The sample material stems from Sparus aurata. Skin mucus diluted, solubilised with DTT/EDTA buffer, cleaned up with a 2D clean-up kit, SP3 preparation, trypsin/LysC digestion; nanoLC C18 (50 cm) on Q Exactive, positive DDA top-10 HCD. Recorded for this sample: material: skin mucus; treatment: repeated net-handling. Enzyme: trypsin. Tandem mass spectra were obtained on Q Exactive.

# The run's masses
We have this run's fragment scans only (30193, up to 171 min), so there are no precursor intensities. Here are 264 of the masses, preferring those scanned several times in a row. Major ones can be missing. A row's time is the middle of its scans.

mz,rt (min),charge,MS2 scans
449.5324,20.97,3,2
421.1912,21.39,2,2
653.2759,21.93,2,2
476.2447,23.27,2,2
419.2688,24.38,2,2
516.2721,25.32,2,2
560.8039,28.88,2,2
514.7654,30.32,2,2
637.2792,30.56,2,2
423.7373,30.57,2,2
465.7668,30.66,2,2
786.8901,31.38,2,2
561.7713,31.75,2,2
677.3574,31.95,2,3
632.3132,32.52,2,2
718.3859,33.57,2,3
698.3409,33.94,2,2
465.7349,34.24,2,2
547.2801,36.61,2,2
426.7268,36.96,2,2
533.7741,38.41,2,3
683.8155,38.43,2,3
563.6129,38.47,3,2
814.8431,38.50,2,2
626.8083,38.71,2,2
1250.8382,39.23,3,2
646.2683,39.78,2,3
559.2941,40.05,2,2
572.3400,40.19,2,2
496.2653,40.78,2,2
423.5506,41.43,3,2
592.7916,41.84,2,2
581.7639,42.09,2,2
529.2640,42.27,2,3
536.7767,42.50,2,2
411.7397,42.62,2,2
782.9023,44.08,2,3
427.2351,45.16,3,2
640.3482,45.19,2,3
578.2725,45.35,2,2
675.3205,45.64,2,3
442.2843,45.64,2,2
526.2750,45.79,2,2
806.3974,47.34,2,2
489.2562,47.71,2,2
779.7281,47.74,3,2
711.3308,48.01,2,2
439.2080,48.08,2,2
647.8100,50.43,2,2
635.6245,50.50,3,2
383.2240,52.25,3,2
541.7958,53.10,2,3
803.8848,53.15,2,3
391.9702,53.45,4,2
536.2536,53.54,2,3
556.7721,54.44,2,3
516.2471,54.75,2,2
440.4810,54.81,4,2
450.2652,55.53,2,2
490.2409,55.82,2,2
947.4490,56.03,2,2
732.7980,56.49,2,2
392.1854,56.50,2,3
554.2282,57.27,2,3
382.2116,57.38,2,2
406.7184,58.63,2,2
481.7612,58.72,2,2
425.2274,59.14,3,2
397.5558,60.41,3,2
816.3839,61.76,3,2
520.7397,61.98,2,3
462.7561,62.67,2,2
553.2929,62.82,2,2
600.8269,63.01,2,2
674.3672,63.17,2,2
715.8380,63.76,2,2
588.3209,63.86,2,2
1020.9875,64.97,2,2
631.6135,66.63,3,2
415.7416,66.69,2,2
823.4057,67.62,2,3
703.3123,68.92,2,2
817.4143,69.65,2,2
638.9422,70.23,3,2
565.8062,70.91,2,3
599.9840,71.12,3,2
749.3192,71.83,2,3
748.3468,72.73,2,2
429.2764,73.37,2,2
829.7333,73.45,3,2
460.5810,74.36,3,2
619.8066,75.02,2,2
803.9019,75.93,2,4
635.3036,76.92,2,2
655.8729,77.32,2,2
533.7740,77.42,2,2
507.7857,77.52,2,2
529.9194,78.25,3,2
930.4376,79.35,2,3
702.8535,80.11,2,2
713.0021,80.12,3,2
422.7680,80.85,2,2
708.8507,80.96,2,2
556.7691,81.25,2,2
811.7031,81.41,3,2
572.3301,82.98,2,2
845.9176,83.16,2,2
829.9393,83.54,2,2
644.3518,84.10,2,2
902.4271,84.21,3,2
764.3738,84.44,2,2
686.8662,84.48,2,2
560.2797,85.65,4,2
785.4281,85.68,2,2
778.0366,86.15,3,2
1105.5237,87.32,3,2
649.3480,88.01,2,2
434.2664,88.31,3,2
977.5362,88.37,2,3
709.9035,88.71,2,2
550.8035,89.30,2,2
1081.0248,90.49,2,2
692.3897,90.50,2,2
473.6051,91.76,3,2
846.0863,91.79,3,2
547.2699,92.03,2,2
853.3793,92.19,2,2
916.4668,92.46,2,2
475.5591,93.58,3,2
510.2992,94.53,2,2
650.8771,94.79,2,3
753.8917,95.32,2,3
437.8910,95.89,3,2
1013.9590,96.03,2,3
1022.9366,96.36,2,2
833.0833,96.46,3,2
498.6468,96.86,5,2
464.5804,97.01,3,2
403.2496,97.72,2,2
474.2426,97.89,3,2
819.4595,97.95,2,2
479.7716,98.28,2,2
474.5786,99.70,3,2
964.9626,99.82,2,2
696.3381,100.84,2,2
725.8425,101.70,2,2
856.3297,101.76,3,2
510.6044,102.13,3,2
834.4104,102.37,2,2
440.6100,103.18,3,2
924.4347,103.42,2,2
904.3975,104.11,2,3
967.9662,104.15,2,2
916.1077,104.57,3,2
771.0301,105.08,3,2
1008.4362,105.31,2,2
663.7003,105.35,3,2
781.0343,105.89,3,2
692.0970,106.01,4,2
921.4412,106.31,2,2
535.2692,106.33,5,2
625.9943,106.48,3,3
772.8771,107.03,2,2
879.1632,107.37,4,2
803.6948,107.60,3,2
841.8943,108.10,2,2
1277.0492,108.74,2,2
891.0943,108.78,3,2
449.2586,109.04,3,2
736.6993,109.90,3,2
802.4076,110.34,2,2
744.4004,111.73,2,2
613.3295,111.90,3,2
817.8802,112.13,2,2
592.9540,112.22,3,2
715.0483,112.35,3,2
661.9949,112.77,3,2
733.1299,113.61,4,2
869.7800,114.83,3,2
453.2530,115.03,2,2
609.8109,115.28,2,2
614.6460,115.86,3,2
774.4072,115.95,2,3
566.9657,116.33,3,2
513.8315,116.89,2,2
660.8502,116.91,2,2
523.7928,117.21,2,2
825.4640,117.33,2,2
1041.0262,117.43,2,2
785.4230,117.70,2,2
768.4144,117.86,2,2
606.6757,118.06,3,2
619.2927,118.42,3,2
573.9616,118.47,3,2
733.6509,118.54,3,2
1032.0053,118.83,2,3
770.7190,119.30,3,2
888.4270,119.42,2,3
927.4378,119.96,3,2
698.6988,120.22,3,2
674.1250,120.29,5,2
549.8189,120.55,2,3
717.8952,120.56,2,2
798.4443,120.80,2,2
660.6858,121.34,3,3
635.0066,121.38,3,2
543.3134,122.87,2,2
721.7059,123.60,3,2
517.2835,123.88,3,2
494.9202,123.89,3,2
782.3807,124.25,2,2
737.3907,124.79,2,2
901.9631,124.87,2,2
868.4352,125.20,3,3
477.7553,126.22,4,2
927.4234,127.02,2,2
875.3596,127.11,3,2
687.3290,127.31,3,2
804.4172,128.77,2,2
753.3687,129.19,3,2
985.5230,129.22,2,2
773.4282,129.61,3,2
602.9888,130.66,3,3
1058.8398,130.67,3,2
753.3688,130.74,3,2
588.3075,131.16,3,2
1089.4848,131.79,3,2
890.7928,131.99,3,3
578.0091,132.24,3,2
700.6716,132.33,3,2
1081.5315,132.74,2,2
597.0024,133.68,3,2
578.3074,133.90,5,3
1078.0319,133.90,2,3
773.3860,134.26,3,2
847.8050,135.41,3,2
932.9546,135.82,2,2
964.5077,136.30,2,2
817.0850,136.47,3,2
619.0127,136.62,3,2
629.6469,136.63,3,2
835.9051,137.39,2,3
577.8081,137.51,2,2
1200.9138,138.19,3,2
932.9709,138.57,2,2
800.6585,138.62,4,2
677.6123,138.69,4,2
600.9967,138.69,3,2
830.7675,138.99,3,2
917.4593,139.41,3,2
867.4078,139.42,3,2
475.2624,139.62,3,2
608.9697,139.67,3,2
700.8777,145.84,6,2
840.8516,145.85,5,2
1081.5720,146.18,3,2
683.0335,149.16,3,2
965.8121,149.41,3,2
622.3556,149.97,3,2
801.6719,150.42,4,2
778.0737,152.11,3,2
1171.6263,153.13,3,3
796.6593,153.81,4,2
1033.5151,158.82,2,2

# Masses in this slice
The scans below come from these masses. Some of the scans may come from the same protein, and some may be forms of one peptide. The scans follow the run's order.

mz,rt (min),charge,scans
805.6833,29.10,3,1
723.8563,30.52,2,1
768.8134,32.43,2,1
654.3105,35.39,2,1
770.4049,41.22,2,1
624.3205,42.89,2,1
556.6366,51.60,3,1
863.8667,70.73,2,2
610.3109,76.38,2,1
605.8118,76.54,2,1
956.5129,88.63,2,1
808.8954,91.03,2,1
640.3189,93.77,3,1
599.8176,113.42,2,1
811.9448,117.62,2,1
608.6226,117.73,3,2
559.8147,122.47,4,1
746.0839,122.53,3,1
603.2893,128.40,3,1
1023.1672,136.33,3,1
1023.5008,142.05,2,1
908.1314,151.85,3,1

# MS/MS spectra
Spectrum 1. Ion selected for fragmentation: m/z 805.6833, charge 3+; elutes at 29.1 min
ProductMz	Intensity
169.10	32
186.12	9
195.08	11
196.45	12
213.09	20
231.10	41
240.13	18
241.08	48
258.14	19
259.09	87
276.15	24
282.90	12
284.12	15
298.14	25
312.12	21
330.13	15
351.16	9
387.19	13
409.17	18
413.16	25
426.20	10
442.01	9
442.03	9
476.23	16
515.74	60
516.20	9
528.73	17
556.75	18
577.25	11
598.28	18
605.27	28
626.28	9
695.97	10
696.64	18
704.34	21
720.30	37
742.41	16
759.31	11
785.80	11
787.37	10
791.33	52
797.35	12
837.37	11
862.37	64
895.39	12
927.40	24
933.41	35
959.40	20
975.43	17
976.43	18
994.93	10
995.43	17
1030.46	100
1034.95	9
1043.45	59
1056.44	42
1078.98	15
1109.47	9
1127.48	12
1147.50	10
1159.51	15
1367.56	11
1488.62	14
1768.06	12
Shortlist:
* EEAADQIGEYVSM(+15.99)QGGMDLAER (very low)
Protein: histidine--tRNA ligase (HARS1, A0A671VC14), if the peptide is right
Fragment assignments: 231.10 = a2, 241.08 = b2-H2O, 259.09 = b2, 312.12 = b3-H2O, 330.13 = b3, 387.19 = y7-H2O^2, 695.97 = y19^3, 976.43 = y9, 1034.95 = y19-NH3^2, 1043.45 = y19^2, 1078.98 = y20^2

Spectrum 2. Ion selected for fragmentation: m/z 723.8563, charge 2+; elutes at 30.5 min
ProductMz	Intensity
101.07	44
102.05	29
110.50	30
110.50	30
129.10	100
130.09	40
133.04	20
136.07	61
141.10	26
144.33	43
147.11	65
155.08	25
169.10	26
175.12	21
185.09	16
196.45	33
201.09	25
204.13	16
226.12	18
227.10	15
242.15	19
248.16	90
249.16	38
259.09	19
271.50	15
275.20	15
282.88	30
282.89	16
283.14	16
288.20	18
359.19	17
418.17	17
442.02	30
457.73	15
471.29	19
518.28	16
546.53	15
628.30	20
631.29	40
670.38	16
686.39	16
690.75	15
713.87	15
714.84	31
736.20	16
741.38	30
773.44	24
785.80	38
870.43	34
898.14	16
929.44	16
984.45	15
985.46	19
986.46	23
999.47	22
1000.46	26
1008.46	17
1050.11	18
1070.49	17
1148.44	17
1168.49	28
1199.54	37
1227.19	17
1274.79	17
Shortlist:
* RVQEDIEEAETK (very high)
Protein: non-specific serine/threonine protein kinase (A0A671VU21)
Fragment assignments: 101.07 = imm. Q, 102.05 = imm. E, 129.10 = y1-H2O, 130.09 = y1-NH3, 147.11 = y1, 248.16 = y2, 359.19 = y3-H2O, 628.30 = b5, 714.84 = prec-H2O^2, 741.38 = b6, 870.43 = b7, 999.47 = b8, 1070.49 = b9, 1199.54 = b10

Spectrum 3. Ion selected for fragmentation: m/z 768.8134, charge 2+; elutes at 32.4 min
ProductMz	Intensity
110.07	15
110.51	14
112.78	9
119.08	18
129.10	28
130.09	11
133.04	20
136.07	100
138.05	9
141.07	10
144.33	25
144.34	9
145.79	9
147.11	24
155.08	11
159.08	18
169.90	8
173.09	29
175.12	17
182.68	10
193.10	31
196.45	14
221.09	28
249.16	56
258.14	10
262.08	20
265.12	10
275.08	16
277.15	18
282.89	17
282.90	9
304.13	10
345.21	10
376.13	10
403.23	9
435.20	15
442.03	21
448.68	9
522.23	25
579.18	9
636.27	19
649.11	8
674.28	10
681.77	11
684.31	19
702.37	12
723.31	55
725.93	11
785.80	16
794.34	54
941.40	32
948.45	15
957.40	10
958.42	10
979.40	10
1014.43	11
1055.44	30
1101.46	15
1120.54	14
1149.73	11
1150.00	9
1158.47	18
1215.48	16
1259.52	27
Shortlist:
* GYTC(+57.02)NFASNSC(+57.02)QK (very high)
Protein: Granulin a (grna, A0A671X506)
Fragment assignments: 129.10 = y1-H2O, 130.09 = y1-NH3, 133.04 = imm. C(cam), 136.07 = imm. Y, 147.11 = y1, 193.10 = a2, 221.09 = b2, 258.14 = y2-NH3, 304.13 = b3-H2O, 376.13 = internal-TC(+57.02)N, 435.20 = y3, 522.23 = y4, 579.18 = b5-NH3, 636.27 = y5, 723.31 = y6, 794.34 = y7, 941.40 = y8, 1055.44 = y9, 1215.48 = y10
Another precursor seems to contribute: IYTGSGGTDYSESAK, 2+, precursor 768.35. Ions: 277.15 = b2, 684.31 = y6, 957.40 = y9, 1014.43 = y10, 1101.46 = y11

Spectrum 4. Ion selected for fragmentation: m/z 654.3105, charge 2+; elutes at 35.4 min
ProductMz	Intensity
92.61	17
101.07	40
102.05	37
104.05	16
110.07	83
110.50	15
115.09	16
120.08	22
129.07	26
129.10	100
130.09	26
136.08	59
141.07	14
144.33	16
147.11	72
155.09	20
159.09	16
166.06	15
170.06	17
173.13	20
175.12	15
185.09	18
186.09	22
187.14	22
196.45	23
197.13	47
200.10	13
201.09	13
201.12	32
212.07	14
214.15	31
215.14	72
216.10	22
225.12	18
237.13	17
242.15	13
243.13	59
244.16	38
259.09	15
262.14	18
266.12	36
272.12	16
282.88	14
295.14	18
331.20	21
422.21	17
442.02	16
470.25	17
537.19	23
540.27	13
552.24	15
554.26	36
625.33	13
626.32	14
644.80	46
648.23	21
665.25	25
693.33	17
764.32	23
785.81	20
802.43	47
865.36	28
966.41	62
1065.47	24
Shortlist:
* ELVTTVQC(+57.02)DDK (very high)
Protein: Granulin a (grna, A0A671X506)
Fragment assignments: 101.07 = imm. Q, 102.05 = a1, 129.10 = y1-H2O, 130.09 = y1-NH3, 147.11 = y1, 215.14 = a2, 225.12 = b2-H2O, 243.13 = b2, 262.14 = y2, 537.19 = y4, 648.23 = y5-NH3, 665.25 = y5, 764.32 = y6, 865.36 = y7, 966.41 = y8

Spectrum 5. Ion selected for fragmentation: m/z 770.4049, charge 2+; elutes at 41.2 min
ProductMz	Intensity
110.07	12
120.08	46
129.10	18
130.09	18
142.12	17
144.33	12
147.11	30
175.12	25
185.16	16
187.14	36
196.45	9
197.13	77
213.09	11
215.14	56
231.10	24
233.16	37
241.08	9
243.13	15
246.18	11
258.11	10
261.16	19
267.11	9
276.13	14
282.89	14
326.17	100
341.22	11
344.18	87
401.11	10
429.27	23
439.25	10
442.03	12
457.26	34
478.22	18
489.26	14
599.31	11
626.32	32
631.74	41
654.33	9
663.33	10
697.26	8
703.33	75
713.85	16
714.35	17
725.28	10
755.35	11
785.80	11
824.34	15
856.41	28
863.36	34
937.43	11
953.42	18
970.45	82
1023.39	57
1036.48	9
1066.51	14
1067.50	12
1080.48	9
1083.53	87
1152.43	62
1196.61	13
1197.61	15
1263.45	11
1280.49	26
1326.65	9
Shortlist:
* LTEIINTEHENVK (very high)
Protein: Glycerol-3-phosphate dehydrogenase [NAD(+)] (LOC115577296, A0A671WUQ5)
Fragment assignments: 110.07 = imm. H, 129.10 = y1-H2O, 130.09 = y1-NH3, 147.11 = y1, 187.14 = a2, 197.13 = b2-H2O, 213.09 = internal-TE-H2O, 215.14 = b2, 231.10 = internal-TE, 243.13 = internal-EI, 246.18 = y2, 267.11 = internal-EH, 326.17 = b3-H2O, 341.22 = internal-IIN, 344.18 = b3, 429.27 = a4, 439.25 = b4-H2O, 457.26 = b4, 489.26 = y4, 626.32 = y5, 654.33 = y11-H2O^2, 663.33 = y11^2, 713.85 = y12^2, 714.35 = y12^2+i, 755.35 = y6, 856.41 = y7, 953.42 = y8-NH3, 970.45 = y8, 1066.51 = y9-NH3, 1083.53 = y9, 1196.61 = y10, 1197.61 = y10+i
Another precursor seems to contribute: LFQEC(+57.02)C(+57.02)PQSTDR, 2+, precursor 770.83. Ions: 175.12 = y1, 261.16 = b2, 478.22 = y4, 703.33 = y6, 863.36 = y7, 1023.39 = y8, 1152.43 = y9, 1280.49 = y10

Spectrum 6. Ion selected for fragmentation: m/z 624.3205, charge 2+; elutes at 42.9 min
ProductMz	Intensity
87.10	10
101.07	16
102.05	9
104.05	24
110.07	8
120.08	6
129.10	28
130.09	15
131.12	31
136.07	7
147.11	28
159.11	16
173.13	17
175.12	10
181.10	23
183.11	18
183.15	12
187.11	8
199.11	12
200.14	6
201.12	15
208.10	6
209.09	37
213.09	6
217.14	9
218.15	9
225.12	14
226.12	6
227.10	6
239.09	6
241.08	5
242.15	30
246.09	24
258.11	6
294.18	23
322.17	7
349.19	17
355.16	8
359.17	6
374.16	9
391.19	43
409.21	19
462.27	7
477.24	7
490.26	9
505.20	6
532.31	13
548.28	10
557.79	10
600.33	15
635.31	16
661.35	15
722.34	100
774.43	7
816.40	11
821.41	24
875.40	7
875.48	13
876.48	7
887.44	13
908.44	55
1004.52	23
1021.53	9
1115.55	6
Shortlist:
* EPISVSSAQMAK (very high)
Protein: Carbonic anhydrase (LOC115570135, A0A671WE83)
Fragment assignments: 101.07 = imm. Q, 102.05 = a1, 104.05 = imm. M, 129.10 = y1-H2O, 130.09 = y1-NH3, 147.11 = y1, 159.11 = internal-SV-CO, 187.11 = internal-SV, 199.11 = a2, 200.14 = y2-H2O, 201.12 = y2-NH3, 209.09 = b2-H2O, 218.15 = y2, 227.10 = b2, 322.17 = b3-H2O, 349.19 = y3, 374.16 = internal-SSAQ, 409.21 = b4-H2O, 477.24 = y4, 548.28 = y5, 635.31 = y6, 722.34 = y7, 821.41 = y8, 908.44 = y9, 1021.53 = y10
Another precursor seems to contribute: MNLASEPQEVK, 2+, precursor 623.31. Ions: 246.09 = b2, 359.17 = b3, 600.33 = y5, 816.40 = y7, 887.44 = y8

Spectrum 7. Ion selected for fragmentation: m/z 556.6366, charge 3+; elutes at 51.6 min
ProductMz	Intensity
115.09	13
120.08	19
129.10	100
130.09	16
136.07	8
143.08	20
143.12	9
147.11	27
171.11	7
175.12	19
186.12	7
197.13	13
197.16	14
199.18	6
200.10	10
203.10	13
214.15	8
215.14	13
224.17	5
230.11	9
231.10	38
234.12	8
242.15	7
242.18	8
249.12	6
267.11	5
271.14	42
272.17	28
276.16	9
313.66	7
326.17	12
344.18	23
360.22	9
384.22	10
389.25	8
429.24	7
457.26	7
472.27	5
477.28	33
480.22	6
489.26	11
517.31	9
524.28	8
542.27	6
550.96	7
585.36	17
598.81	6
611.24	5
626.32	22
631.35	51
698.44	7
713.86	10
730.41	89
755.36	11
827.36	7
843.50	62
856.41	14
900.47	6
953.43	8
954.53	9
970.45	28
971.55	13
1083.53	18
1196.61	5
Against scan 5, the neutral mass is about 128.09 Da heavier. Recurring here: that scan's y4, y5, y6, y7, y8, y9, y10 and y12^2. Shifted by that mass: scan 5's b3 to 472.27 (b4 here), b4 to 585.36 (b5 here).
Shortlist:
* KLTEIINTEHENVK (very high)
Protein: Glycerol-3-phosphate dehydrogenase [NAD(+)] (LOC115577296, A0A671WUQ5)
Fragment assignments: 129.10 = y1-H2O, 130.09 = y1-NH3, 147.11 = y1, 224.17 = b2-H2O, 242.18 = b2, 313.66 = y5^2, 326.17 = internal-LTE-H2O, 344.18 = internal-LTE, 360.22 = y3, 457.26 = b8^2, 472.27 = b4, 480.22 = internal-HENV, 489.26 = y4, 542.27 = y9^2, 550.96 = prec-NH3^3, 585.36 = b5, 598.81 = y10^2, 626.32 = y5, 698.44 = b6, 713.86 = y12^2, 755.36 = y6, 856.41 = y7, 953.43 = y8-NH3, 970.45 = y8, 1083.53 = y9, 1196.61 = y10

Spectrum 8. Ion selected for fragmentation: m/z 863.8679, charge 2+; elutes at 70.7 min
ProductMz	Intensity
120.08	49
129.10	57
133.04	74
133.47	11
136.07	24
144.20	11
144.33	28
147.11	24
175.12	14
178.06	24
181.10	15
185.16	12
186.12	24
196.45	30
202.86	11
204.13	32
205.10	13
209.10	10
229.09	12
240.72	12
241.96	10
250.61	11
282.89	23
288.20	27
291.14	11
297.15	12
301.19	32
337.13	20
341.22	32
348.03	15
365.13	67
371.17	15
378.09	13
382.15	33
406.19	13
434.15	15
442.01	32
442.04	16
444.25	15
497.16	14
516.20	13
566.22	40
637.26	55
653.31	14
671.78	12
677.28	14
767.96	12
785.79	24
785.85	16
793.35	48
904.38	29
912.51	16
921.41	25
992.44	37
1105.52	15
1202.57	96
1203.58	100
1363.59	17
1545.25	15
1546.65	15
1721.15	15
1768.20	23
Shortlist:
* FGC(+57.02)C(+57.02)PLAQGVAC(+57.02)SDGK (very high)
Protein: Granulin a (grna, A0A671X506)
Fragment assignments: 120.08 = imm. F, 129.10 = y1-H2O, 133.04 = imm. C(cam), 147.11 = y1, 186.12 = y2-H2O, 204.13 = y2, 205.10 = b2, 337.13 = a3, 365.13 = b3, 371.17 = internal-C(+57.02)PL, 378.09 = internal-GC(+57.02)C(+57.02), 406.19 = y4, 566.22 = y5, 637.26 = y6, 793.35 = y8, 904.38 = y9-NH3, 921.41 = y9, 992.44 = y10, 1105.52 = y11, 1202.57 = y12, 1203.58 = y12+i

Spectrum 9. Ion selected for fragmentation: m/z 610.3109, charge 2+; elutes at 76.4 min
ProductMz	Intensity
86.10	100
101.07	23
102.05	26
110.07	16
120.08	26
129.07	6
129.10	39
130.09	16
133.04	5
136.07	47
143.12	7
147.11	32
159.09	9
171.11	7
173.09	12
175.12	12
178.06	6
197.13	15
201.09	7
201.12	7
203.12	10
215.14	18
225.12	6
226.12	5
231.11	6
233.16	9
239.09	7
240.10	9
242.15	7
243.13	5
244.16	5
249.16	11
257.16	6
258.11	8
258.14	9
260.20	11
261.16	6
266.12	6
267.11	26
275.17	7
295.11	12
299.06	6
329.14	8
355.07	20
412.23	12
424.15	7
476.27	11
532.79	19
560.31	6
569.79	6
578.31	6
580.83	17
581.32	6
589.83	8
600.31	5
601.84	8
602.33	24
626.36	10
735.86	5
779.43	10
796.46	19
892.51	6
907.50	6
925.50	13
Shortlist:
* M(+15.99)FEGLTLHQK (very high)
Protein: Glutathione S-transferase rho (LOC115579343, A0A671U158)
Fragment assignments: 86.10 = imm. L/I, 101.07 = imm. Q, 102.05 = imm. E, 110.07 = imm. H, 120.08 = imm. F, 129.10 = y1-H2O, 130.09 = y1-NH3, 147.11 = y1, 231.11 = b2-CH4SO, 257.16 = y2-H2O, 258.14 = y2-NH3, 267.11 = a2, 275.17 = y2, 295.11 = b2, 412.23 = y3, 424.15 = b3, 578.31 = prec-CH4SO^2, 626.36 = y5, 796.46 = y7, 907.50 = y8-H2O, 925.50 = y8

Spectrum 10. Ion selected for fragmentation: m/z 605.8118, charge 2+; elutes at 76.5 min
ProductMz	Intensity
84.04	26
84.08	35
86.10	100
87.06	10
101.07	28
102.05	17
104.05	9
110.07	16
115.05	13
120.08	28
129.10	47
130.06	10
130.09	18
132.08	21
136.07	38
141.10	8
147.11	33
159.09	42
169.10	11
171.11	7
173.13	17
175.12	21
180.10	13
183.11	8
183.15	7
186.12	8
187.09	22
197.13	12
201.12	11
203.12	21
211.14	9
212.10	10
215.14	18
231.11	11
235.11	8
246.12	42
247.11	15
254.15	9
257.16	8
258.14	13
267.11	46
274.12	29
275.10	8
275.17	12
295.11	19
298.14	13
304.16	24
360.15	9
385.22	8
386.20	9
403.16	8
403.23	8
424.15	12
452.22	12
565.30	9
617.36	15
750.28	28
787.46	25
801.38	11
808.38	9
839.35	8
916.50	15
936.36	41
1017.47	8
Shortlist:
* M(+15.99)FEGLTLQQK (very high)
Protein: a variant or close relative of Glutathione S-transferase rho (LOC115579343, A0A671U158)
Fragment assignments: 84.04 = imm. E-H2O, 84.08 = imm. K-NH3, 86.10 = imm. L/I, 101.07 = imm. Q, 102.05 = imm. E, 104.05 = imm. M, 120.08 = imm. F, 129.10 = y1-H2O, 130.09 = y1-NH3, 147.11 = y1, 231.11 = b2-CH4SO, 257.16 = y2-H2O, 258.14 = y2-NH3, 267.11 = a2, 275.17 = y2, 295.11 = b2, 360.15 = b3-CH4SO, 385.22 = y3-H2O, 386.20 = y3-NH3, 403.23 = y3, 424.15 = b3, 617.36 = y5, 787.46 = y7, 808.38 = b7, 916.50 = y8

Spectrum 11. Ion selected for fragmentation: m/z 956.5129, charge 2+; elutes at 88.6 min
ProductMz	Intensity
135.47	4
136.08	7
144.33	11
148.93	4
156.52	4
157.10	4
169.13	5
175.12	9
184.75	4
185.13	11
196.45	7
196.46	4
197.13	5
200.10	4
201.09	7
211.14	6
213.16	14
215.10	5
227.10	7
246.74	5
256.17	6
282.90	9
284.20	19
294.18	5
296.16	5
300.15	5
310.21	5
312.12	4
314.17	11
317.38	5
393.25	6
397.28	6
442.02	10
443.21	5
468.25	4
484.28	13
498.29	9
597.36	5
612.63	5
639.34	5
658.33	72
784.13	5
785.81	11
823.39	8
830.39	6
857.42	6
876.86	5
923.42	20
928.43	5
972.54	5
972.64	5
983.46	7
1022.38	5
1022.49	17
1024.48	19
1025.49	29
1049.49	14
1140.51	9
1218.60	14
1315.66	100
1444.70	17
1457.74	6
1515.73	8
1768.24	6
Shortlist:
* VLALAEPPVVGASASSSSNR (high)
Protein: von Willebrand factor A domain-containing protein 8 (VWA8, A0A671YBV1)
Fragment assignments: 157.10 = internal-VG, 169.13 = internal-PV-CO, 175.12 = y1, 185.13 = internal-LA, 197.13 = internal-PV, 201.09 = internal-AE, 213.16 = b2, 227.10 = internal-EP, 256.17 = internal-ALA, 284.20 = b3, 294.18 = internal-PPV, 393.25 = internal-PPVV, 397.28 = b4, 597.36 = b6, 658.33 = y14^2, 923.42 = y10, 1022.49 = y11, 1218.60 = y13, 1315.66 = y14, 1444.70 = y15, 1515.73 = y16
Another precursor seems to contribute: ELAEITLDPPPNC(+57.02)SAGPK, 2+, precursor 954.98. Ions: 314.17 = b3, 443.21 = b4, 830.39 = y8, 1024.48 = y10

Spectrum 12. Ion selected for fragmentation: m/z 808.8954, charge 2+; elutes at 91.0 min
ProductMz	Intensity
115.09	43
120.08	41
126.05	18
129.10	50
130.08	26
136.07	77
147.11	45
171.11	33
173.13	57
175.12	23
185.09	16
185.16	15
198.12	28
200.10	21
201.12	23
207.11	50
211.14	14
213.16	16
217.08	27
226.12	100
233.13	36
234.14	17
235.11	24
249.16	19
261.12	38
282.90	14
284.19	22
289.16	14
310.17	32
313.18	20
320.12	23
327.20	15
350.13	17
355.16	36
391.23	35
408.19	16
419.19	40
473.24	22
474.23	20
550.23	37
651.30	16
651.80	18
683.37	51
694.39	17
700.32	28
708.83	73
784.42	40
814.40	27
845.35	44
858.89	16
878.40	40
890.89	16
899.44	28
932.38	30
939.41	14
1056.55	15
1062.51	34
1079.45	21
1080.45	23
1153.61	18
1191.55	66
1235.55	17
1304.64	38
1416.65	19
Shortlist:
* SLPQEYDTPLYYK (very high)
Protein: protein-histidine N-methyltransferase (SETD3, A0A671XGC4)
Fragment assignments: 129.10 = y1-H2O, 130.08 = y1-NH3, 136.07 = imm. Y, 147.11 = y1, 173.13 = a2, 201.12 = b2, 310.17 = y2, 355.16 = internal-PQE, 473.24 = y3, 651.30 = y10-H2O^2, 651.80 = y10-H2O^2+i, 683.37 = y5, 700.32 = b6-H2O, 708.83 = y11^2, 784.42 = y6, 899.44 = y7, 1062.51 = y8, 1191.55 = y9, 1416.65 = y11

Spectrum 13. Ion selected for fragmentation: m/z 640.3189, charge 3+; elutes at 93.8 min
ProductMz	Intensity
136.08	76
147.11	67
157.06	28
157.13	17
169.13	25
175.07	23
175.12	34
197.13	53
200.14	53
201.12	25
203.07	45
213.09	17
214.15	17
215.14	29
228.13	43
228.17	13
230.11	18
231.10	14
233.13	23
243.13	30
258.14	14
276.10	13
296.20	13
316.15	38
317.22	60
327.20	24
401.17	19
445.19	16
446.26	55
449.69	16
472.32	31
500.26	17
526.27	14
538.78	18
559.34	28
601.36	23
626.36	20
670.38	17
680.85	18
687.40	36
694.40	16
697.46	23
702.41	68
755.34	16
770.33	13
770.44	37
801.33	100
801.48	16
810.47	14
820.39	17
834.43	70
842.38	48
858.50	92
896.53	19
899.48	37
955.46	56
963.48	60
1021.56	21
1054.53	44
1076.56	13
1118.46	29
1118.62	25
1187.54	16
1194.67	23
Shortlist:
* RPSANC(+57.02)DPYGVTEALIR (very high)
Protein: Glutamine synthetase (GLUL, A0A671Z0C8)
Fragment assignments: 136.08 = imm. Y, 175.12 = y1, 258.14 = internal-GVT, 401.17 = b7^2, 449.69 = b8^2, 472.32 = y4, 526.27 = b5, 601.36 = y5, 702.41 = y6, 801.33 = b7, 801.48 = y7, 858.50 = y8, 1021.56 = y9, 1118.46 = b10, 1118.62 = y10
Another precursor seems to contribute: SDLEM(+15.99)QIEGLK, 2+, precursor 639.82. Ions: 147.11 = y1, 203.07 = b2, 316.15 = b3, 317.22 = y3, 445.19 = b4, 446.26 = y4, 559.34 = y5, 687.40 = y6, 834.43 = y7, 963.48 = y8, 1076.56 = y9

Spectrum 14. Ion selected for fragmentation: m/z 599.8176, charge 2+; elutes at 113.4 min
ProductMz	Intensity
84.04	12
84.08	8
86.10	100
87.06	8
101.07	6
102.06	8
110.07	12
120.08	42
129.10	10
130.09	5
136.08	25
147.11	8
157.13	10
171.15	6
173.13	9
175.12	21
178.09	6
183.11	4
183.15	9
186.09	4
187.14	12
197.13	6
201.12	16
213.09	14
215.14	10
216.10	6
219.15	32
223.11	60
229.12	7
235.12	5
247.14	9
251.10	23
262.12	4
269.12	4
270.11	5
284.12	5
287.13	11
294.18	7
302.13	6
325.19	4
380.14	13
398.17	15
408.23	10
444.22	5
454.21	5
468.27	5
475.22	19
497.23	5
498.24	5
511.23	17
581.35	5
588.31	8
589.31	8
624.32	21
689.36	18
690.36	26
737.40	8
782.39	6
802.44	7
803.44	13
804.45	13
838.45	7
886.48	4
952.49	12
Shortlist:
* VFNTIIGC(+57.02)FK (very high)
Protein: histidine--tRNA ligase (HARS1, A0A671VC14)
Fragment assignments: 84.08 = imm. K-NH3, 86.10 = imm. L/I, 87.06 = imm. N, 120.08 = imm. F, 129.10 = y1-H2O, 130.09 = y1-NH3, 147.11 = y1, 219.15 = a2, 247.14 = b2, 294.18 = y2, 444.22 = b4-H2O, 454.21 = y3, 511.23 = y4, 624.32 = y5, 737.40 = y6, 838.45 = y7, 952.49 = y8

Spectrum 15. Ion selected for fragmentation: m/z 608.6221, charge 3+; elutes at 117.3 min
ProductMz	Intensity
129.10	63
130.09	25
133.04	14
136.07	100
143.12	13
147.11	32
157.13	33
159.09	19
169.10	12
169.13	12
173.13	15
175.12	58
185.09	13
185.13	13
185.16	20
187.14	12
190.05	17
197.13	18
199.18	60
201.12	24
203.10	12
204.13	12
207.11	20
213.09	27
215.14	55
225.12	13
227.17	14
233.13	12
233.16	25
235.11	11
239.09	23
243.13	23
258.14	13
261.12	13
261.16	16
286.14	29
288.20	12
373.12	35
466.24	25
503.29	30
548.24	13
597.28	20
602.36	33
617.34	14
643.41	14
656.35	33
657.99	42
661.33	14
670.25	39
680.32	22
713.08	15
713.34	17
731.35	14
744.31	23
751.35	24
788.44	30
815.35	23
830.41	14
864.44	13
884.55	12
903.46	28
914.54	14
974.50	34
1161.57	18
Shortlist:
* LIPDC(+57.02)PAELAM(+15.99)MYQR (high)
Protein: Glutathione S-transferase rho (LOC115579343, A0A671U158)
Fragment assignments: 133.04 = imm. C(cam), 136.07 = imm. Y, 175.12 = y1, 199.18 = a2, 227.17 = b2, 373.12 = internal-PDC(+57.02), 466.24 = y3, 597.28 = y4, 670.25 = internal-PDC(+57.02)PAE, 680.32 = y5-CH4SO, 744.31 = y5, 751.35 = y6-CH4SO, 815.35 = y6, 864.44 = y7-CH4SO, 1161.57 = y10-CH4SO
Another precursor seems to contribute: ELADWVTNLR, 2+, precursor 608.82. Ions: 243.13 = b2, 288.20 = y2, 503.29 = y4, 602.36 = y5, 788.44 = y6, 903.46 = y7, 974.50 = y8

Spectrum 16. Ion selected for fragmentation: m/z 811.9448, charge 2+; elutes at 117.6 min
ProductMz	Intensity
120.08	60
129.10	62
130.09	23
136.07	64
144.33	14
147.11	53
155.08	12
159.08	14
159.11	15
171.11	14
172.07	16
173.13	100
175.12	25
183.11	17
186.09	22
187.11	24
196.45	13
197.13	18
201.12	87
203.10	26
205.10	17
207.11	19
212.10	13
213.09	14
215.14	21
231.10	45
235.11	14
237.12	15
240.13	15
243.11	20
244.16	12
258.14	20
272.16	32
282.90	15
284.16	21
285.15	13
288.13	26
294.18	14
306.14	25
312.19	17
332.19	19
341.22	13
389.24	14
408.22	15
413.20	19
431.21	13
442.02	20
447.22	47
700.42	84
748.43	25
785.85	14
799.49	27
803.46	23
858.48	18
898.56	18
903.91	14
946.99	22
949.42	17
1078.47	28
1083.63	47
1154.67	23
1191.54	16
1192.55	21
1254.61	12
Shortlist:
* FGTYAGQVVPTILEK (very high)
Protein: Cytoskeleton associated protein 5 (CKAP5, A0A671X8D2)
Fragment assignments: 120.08 = imm. F, 129.10 = y1-H2O, 130.09 = y1-NH3, 136.07 = imm. Y, 147.11 = y1, 205.10 = b2, 258.14 = y2-H2O, 285.15 = internal-GQV, 288.13 = b3-H2O, 294.18 = internal-PTI-H2O, 306.14 = b3, 312.19 = internal-PTI, 389.24 = y3, 700.42 = y6, 799.49 = y7, 898.56 = y8, 1083.63 = y10, 1154.67 = y11

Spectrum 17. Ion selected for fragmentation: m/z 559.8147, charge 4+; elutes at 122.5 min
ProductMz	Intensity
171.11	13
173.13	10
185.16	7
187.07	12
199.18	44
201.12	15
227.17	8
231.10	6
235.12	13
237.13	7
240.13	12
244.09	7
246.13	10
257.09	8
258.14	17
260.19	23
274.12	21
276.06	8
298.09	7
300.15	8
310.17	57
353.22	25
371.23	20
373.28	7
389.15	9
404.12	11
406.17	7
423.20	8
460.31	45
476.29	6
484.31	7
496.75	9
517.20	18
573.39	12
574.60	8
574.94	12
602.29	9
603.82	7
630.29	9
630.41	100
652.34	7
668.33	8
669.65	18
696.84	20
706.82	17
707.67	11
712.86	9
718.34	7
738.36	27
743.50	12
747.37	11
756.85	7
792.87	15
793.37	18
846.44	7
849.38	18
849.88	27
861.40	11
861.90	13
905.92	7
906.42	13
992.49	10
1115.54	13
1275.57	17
Shortlist:
* LC(+57.02)DQIKPHITEGTIGISLIK (very high)
Protein: Glycerol-3-phosphate dehydrogenase [NAD(+)] (LOC115577296, A0A671WUQ5)
Fragment assignments: 240.13 = internal-GIS-H2O, 246.13 = a2, 258.14 = internal-GIS, 260.19 = y2, 274.12 = b2, 371.23 = internal-IGIS, 373.28 = y3, 389.15 = b3, 404.12 = internal-C(+57.02)DQ, 460.31 = y4, 476.29 = internal-IKPH, 496.75 = b8^2, 517.20 = b4, 573.39 = y5, 602.29 = a5, 603.82 = b10^2, 630.29 = b5, 630.41 = y6, 668.33 = b11^2, 696.84 = b12^2, 738.36 = b13-H2O^2, 743.50 = y7, 747.37 = b13^2, 992.49 = b8

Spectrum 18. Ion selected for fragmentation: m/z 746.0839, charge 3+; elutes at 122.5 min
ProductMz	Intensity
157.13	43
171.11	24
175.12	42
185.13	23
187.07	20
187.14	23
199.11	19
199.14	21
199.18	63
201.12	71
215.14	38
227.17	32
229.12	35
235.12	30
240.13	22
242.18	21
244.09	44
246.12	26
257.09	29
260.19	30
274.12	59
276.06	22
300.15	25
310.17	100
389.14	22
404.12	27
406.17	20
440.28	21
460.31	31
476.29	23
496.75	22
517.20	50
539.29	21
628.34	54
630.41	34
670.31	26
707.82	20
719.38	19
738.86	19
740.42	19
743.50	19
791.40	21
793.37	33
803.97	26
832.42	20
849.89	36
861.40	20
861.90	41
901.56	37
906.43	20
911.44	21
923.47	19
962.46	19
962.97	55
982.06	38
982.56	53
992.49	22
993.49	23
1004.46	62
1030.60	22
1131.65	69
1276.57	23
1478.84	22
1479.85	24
The same neutral mass as scan 17, in a different charge state and at about the same time. Shared peaks include that scan's b3, b4, b8, b8^2, y2, y4, y6 and y7.
Shortlist:
* LC(+57.02)DQIKPHITEGTIGISLIK (very high)
Protein: Glycerol-3-phosphate dehydrogenase [NAD(+)] (LOC115577296, A0A671WUQ5)
Fragment assignments: 187.14 = y3^2, 242.18 = y2-H2O, 246.12 = a2, 260.19 = y2, 274.12 = b2, 389.14 = b3, 404.12 = internal-C(+57.02)DQ, 460.31 = y4, 476.29 = internal-IKPH, 496.75 = b8^2, 517.20 = b4, 630.41 = y6, 743.50 = y7, 803.97 = y15^2, 832.42 = b15^2, 901.56 = y9, 923.47 = b17-H2O^2, 982.06 = y18^2, 982.56 = y18^2+i, 992.49 = b8, 993.49 = b8+i, 1030.60 = y10, 1131.65 = y11, 1478.84 = y14, 1479.85 = y14+i

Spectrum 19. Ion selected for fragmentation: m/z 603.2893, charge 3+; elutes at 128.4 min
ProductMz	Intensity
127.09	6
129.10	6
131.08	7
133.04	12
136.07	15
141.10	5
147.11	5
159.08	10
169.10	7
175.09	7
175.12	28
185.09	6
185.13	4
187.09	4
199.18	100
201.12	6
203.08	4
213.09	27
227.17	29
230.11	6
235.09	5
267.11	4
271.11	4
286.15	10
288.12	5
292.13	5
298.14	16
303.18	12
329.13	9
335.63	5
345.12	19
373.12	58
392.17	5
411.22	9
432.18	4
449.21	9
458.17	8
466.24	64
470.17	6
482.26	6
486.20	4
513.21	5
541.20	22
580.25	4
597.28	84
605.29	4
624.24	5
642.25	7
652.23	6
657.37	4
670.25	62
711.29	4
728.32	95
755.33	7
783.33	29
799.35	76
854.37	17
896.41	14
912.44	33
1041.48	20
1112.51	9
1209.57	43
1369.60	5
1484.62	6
Against scan 15, the neutral mass is about 16.00 Da lighter. The peaks in common include that scan's b2, y1, y3 and y4. Moved by the same mass: that scan's y5 to 728.32, y6 to 799.35.
Shortlist:
* LIPDC(+57.02)PAELAMMYQR (very high)
Protein: Glutathione S-transferase rho (LOC115579343, A0A671U158)
Fragment assignments: 133.04 = imm. C(cam), 136.07 = imm. Y, 141.10 = internal-PA-CO, 169.10 = internal-PA, 175.09 = internal-AM-CO, 175.12 = y1, 185.09 = internal-PD-CO, 185.13 = internal-LA, 199.18 = a2, 203.08 = internal-AM, 213.09 = internal-PD, 227.17 = b2, 286.15 = y2-NH3, 292.13 = internal-YQ, 298.14 = internal-PAE, 303.18 = y2, 329.13 = internal-C(+57.02)PA, 373.12 = internal-PDC(+57.02), 411.22 = internal-PAEL, 449.21 = y3-NH3, 458.17 = internal-C(+57.02)PAE, 466.24 = y3, 470.17 = internal-PDC(+57.02)P, 482.26 = internal-PAELA, 486.20 = internal-IPDC(+57.02), 541.20 = internal-PDC(+57.02)PA, 580.25 = y4-NH3, 597.28 = y4, 605.29 = y10^2, 670.25 = internal-PDC(+57.02)PAE, 711.29 = y5-NH3, 728.32 = y5, 799.35 = y6, 896.41 = b8, 912.44 = y7, 1041.48 = y8, 1112.51 = y9, 1209.57 = y10, 1369.60 = y11, 1484.62 = y12

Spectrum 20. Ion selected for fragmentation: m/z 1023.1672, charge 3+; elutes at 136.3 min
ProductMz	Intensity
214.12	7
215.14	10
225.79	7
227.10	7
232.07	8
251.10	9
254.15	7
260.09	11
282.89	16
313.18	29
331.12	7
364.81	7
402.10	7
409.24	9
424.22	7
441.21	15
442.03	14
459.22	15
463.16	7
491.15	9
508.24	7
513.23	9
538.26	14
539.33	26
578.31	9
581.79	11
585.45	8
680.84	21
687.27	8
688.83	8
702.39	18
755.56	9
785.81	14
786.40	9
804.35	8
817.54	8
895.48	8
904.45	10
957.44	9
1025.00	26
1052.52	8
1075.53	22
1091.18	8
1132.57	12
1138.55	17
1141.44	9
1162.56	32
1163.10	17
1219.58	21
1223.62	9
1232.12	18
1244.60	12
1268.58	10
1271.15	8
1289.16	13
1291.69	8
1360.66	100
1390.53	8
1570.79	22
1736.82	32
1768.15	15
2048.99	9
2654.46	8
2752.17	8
Shortlist: no reliable match
Part of the spectrum fits: SGDAC(+57.02)ITVLTPSKPLC(+57.02)VESFSDYPPLGR, 3+, precursor 1022.84. Ions: 260.09 = b3, 331.12 = b4, 491.15 = b5, 539.33 = y5, 702.39 = y6, 904.45 = y8, 1138.55 = y10

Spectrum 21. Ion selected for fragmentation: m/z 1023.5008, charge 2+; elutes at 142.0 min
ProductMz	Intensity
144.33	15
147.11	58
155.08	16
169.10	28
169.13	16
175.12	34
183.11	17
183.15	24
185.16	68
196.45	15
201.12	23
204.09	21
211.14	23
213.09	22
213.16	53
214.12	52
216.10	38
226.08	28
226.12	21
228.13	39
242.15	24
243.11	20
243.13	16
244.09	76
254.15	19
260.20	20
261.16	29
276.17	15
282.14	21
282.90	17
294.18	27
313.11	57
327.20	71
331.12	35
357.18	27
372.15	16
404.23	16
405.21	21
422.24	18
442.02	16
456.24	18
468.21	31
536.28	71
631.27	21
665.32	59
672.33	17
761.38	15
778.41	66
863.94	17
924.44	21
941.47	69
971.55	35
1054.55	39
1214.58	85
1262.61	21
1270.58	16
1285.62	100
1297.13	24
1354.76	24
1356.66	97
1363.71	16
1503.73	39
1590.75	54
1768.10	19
Shortlist:
* VLNESFAAC(+57.02)LYLENQFK (very high)
Protein: Glutathione S-transferase rho (LOC115579343, A0A671U158)
Fragment assignments: 147.11 = y1, 185.16 = a2, 213.16 = b2, 216.10 = internal-NE-CO, 226.08 = internal-NE-H2O, 228.13 = internal-LN, 243.11 = internal-NQ, 243.13 = internal-LE, 244.09 = internal-NE, 294.18 = y2, 313.11 = internal-NES-H2O, 327.20 = b3, 331.12 = internal-NES, 357.18 = internal-LNE, 372.15 = internal-ENQ, 404.23 = y3-H2O, 405.21 = y3-NH3, 422.24 = y3, 456.24 = b4, 536.28 = y4, 665.32 = y5, 672.33 = b6-H2O, 761.38 = b7, 778.41 = y6, 924.44 = y7-NH3, 941.47 = y7, 1054.55 = y8, 1214.58 = y9, 1285.62 = y10, 1356.66 = y11, 1503.73 = y12, 1590.75 = y13

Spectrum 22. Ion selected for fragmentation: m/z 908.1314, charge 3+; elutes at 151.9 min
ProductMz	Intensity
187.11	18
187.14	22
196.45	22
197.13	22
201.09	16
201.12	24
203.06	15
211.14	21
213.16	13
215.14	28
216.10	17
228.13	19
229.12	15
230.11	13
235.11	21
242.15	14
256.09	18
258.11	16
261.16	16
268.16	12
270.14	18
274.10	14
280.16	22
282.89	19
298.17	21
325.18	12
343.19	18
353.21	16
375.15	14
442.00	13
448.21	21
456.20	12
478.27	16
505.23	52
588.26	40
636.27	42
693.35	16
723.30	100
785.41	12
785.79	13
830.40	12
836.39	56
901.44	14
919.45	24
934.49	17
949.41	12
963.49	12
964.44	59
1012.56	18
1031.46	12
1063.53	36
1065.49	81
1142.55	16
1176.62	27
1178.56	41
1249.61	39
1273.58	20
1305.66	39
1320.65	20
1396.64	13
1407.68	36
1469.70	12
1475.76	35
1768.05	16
Shortlist:
* DSATNVFLAPISVSAALTQLSMGGSER (very high)
Protein: Serpin domain-containing protein (serpinf1, A0A671VCP1)
Fragment assignments: 187.11 = internal-SV, 187.14 = internal-LT-CO, 197.13 = internal-LT-H2O, 201.12 = internal-IS, 203.06 = b2, 211.14 = internal-PI, 215.14 = internal-LT, 216.10 = y4-NH3^2, 230.11 = internal-TQ, 242.15 = internal-QL, 256.09 = b3-H2O, 261.16 = internal-FL, 274.10 = b3, 280.16 = internal-PIS-H2O, 298.17 = internal-PIS, 325.18 = internal-LTQ-H2O, 343.19 = internal-LTQ, 375.15 = b4, 448.21 = y4, 505.23 = y5, 588.26 = b6, 636.27 = y6, 723.30 = y7, 830.40 = b8-H2O, 836.39 = y8, 901.44 = b9-H2O, 919.45 = b9, 964.44 = y9, 1065.49 = y10, 1178.56 = y11, 1249.61 = y12, 1320.65 = y13, 1407.68 = y14

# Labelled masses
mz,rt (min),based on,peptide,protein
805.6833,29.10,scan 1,EEAADQIGEYVSM(+15.99)QGGMDLAER (only a guess),"HARS1, if the peptide is right"
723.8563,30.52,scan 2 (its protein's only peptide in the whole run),RVQEDIEEAETK,non-specific serine/threonine protein kinase (A0A671VU21) (rests on one peptide)
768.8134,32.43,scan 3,GYTC(+57.02)NFASNSC(+57.02)QK,grna
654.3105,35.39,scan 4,ELVTTVQC(+57.02)DDK,grna
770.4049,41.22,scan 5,LTEIINTEHENVK,Glycerol-3-phosphate dehydrogenase [NAD(+)] (A0A671WUQ5)
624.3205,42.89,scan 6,EPISVSSAQMAK,Carbonic anhydrase (A0A671WE83)
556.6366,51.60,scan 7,KLTEIINTEHENVK,Glycerol-3-phosphate dehydrogenase [NAD(+)] (A0A671WUQ5)
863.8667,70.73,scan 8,FGC(+57.02)C(+57.02)PLAQGVAC(+57.02)SDGK,grna
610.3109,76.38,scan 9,M(+15.99)FEGLTLHQK,Glutathione S-transferase rho (A0A671U158)
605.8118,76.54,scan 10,M(+15.99)FEGLTLQQK,a variant or close relative of Glutathione S-transferase rho (A0A671U158)
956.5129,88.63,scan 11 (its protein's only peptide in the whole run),VLALAEPPVVGASASSSSNR,VWA8 (rests on one peptide)
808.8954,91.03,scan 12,SLPQEYDTPLYYK,SETD3
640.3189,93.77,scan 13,RPSANC(+57.02)DPYGVTEALIR,GLUL
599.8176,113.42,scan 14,VFNTIIGC(+57.02)FK,HARS1
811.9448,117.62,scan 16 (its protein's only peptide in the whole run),FGTYAGQVVPTILEK,CKAP5 (rests on one peptide)
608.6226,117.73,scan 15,LIPDC(+57.02)PAELAM(+15.99)MYQR,Glutathione S-transferase rho (A0A671U158)
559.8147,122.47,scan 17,LC(+57.02)DQIKPHITEGTIGISLIK,Glycerol-3-phosphate dehydrogenase [NAD(+)] (A0A671WUQ5)
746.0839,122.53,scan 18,LC(+57.02)DQIKPHITEGTIGISLIK,Glycerol-3-phosphate dehydrogenase [NAD(+)] (A0A671WUQ5)
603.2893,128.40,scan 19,LIPDC(+57.02)PAELAMMYQR,Glutathione S-transferase rho (A0A671U158)
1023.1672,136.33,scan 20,no label,-
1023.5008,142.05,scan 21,VLNESFAAC(+57.02)LYLENQFK,Glutathione S-transferase rho (A0A671U158)
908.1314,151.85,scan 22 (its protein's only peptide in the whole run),DSATNVFLAPISVSAALTQLSMGGSER,serpinf1 (rests on one peptide)

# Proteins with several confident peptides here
- Scans 3, 4 and 8: 3 peptides of Granulin a (grna, A0A671X506). These scans cover residues 33-48, 68-78 and 445-457 of its 513 residues.
- Scans 5, 7, 17 and 18: 3 peptides of Glycerol-3-phosphate dehydrogenase [NAD(+)] (LOC115577296, A0A671WUQ5). These scans cover residues 122-135 and 174-193 of its 422 residues.
- Scans 9, 10, 15, 19 and 21: 4 peptides of Glutathione S-transferase rho (LOC115579343, A0A671U158) or of its close relatives.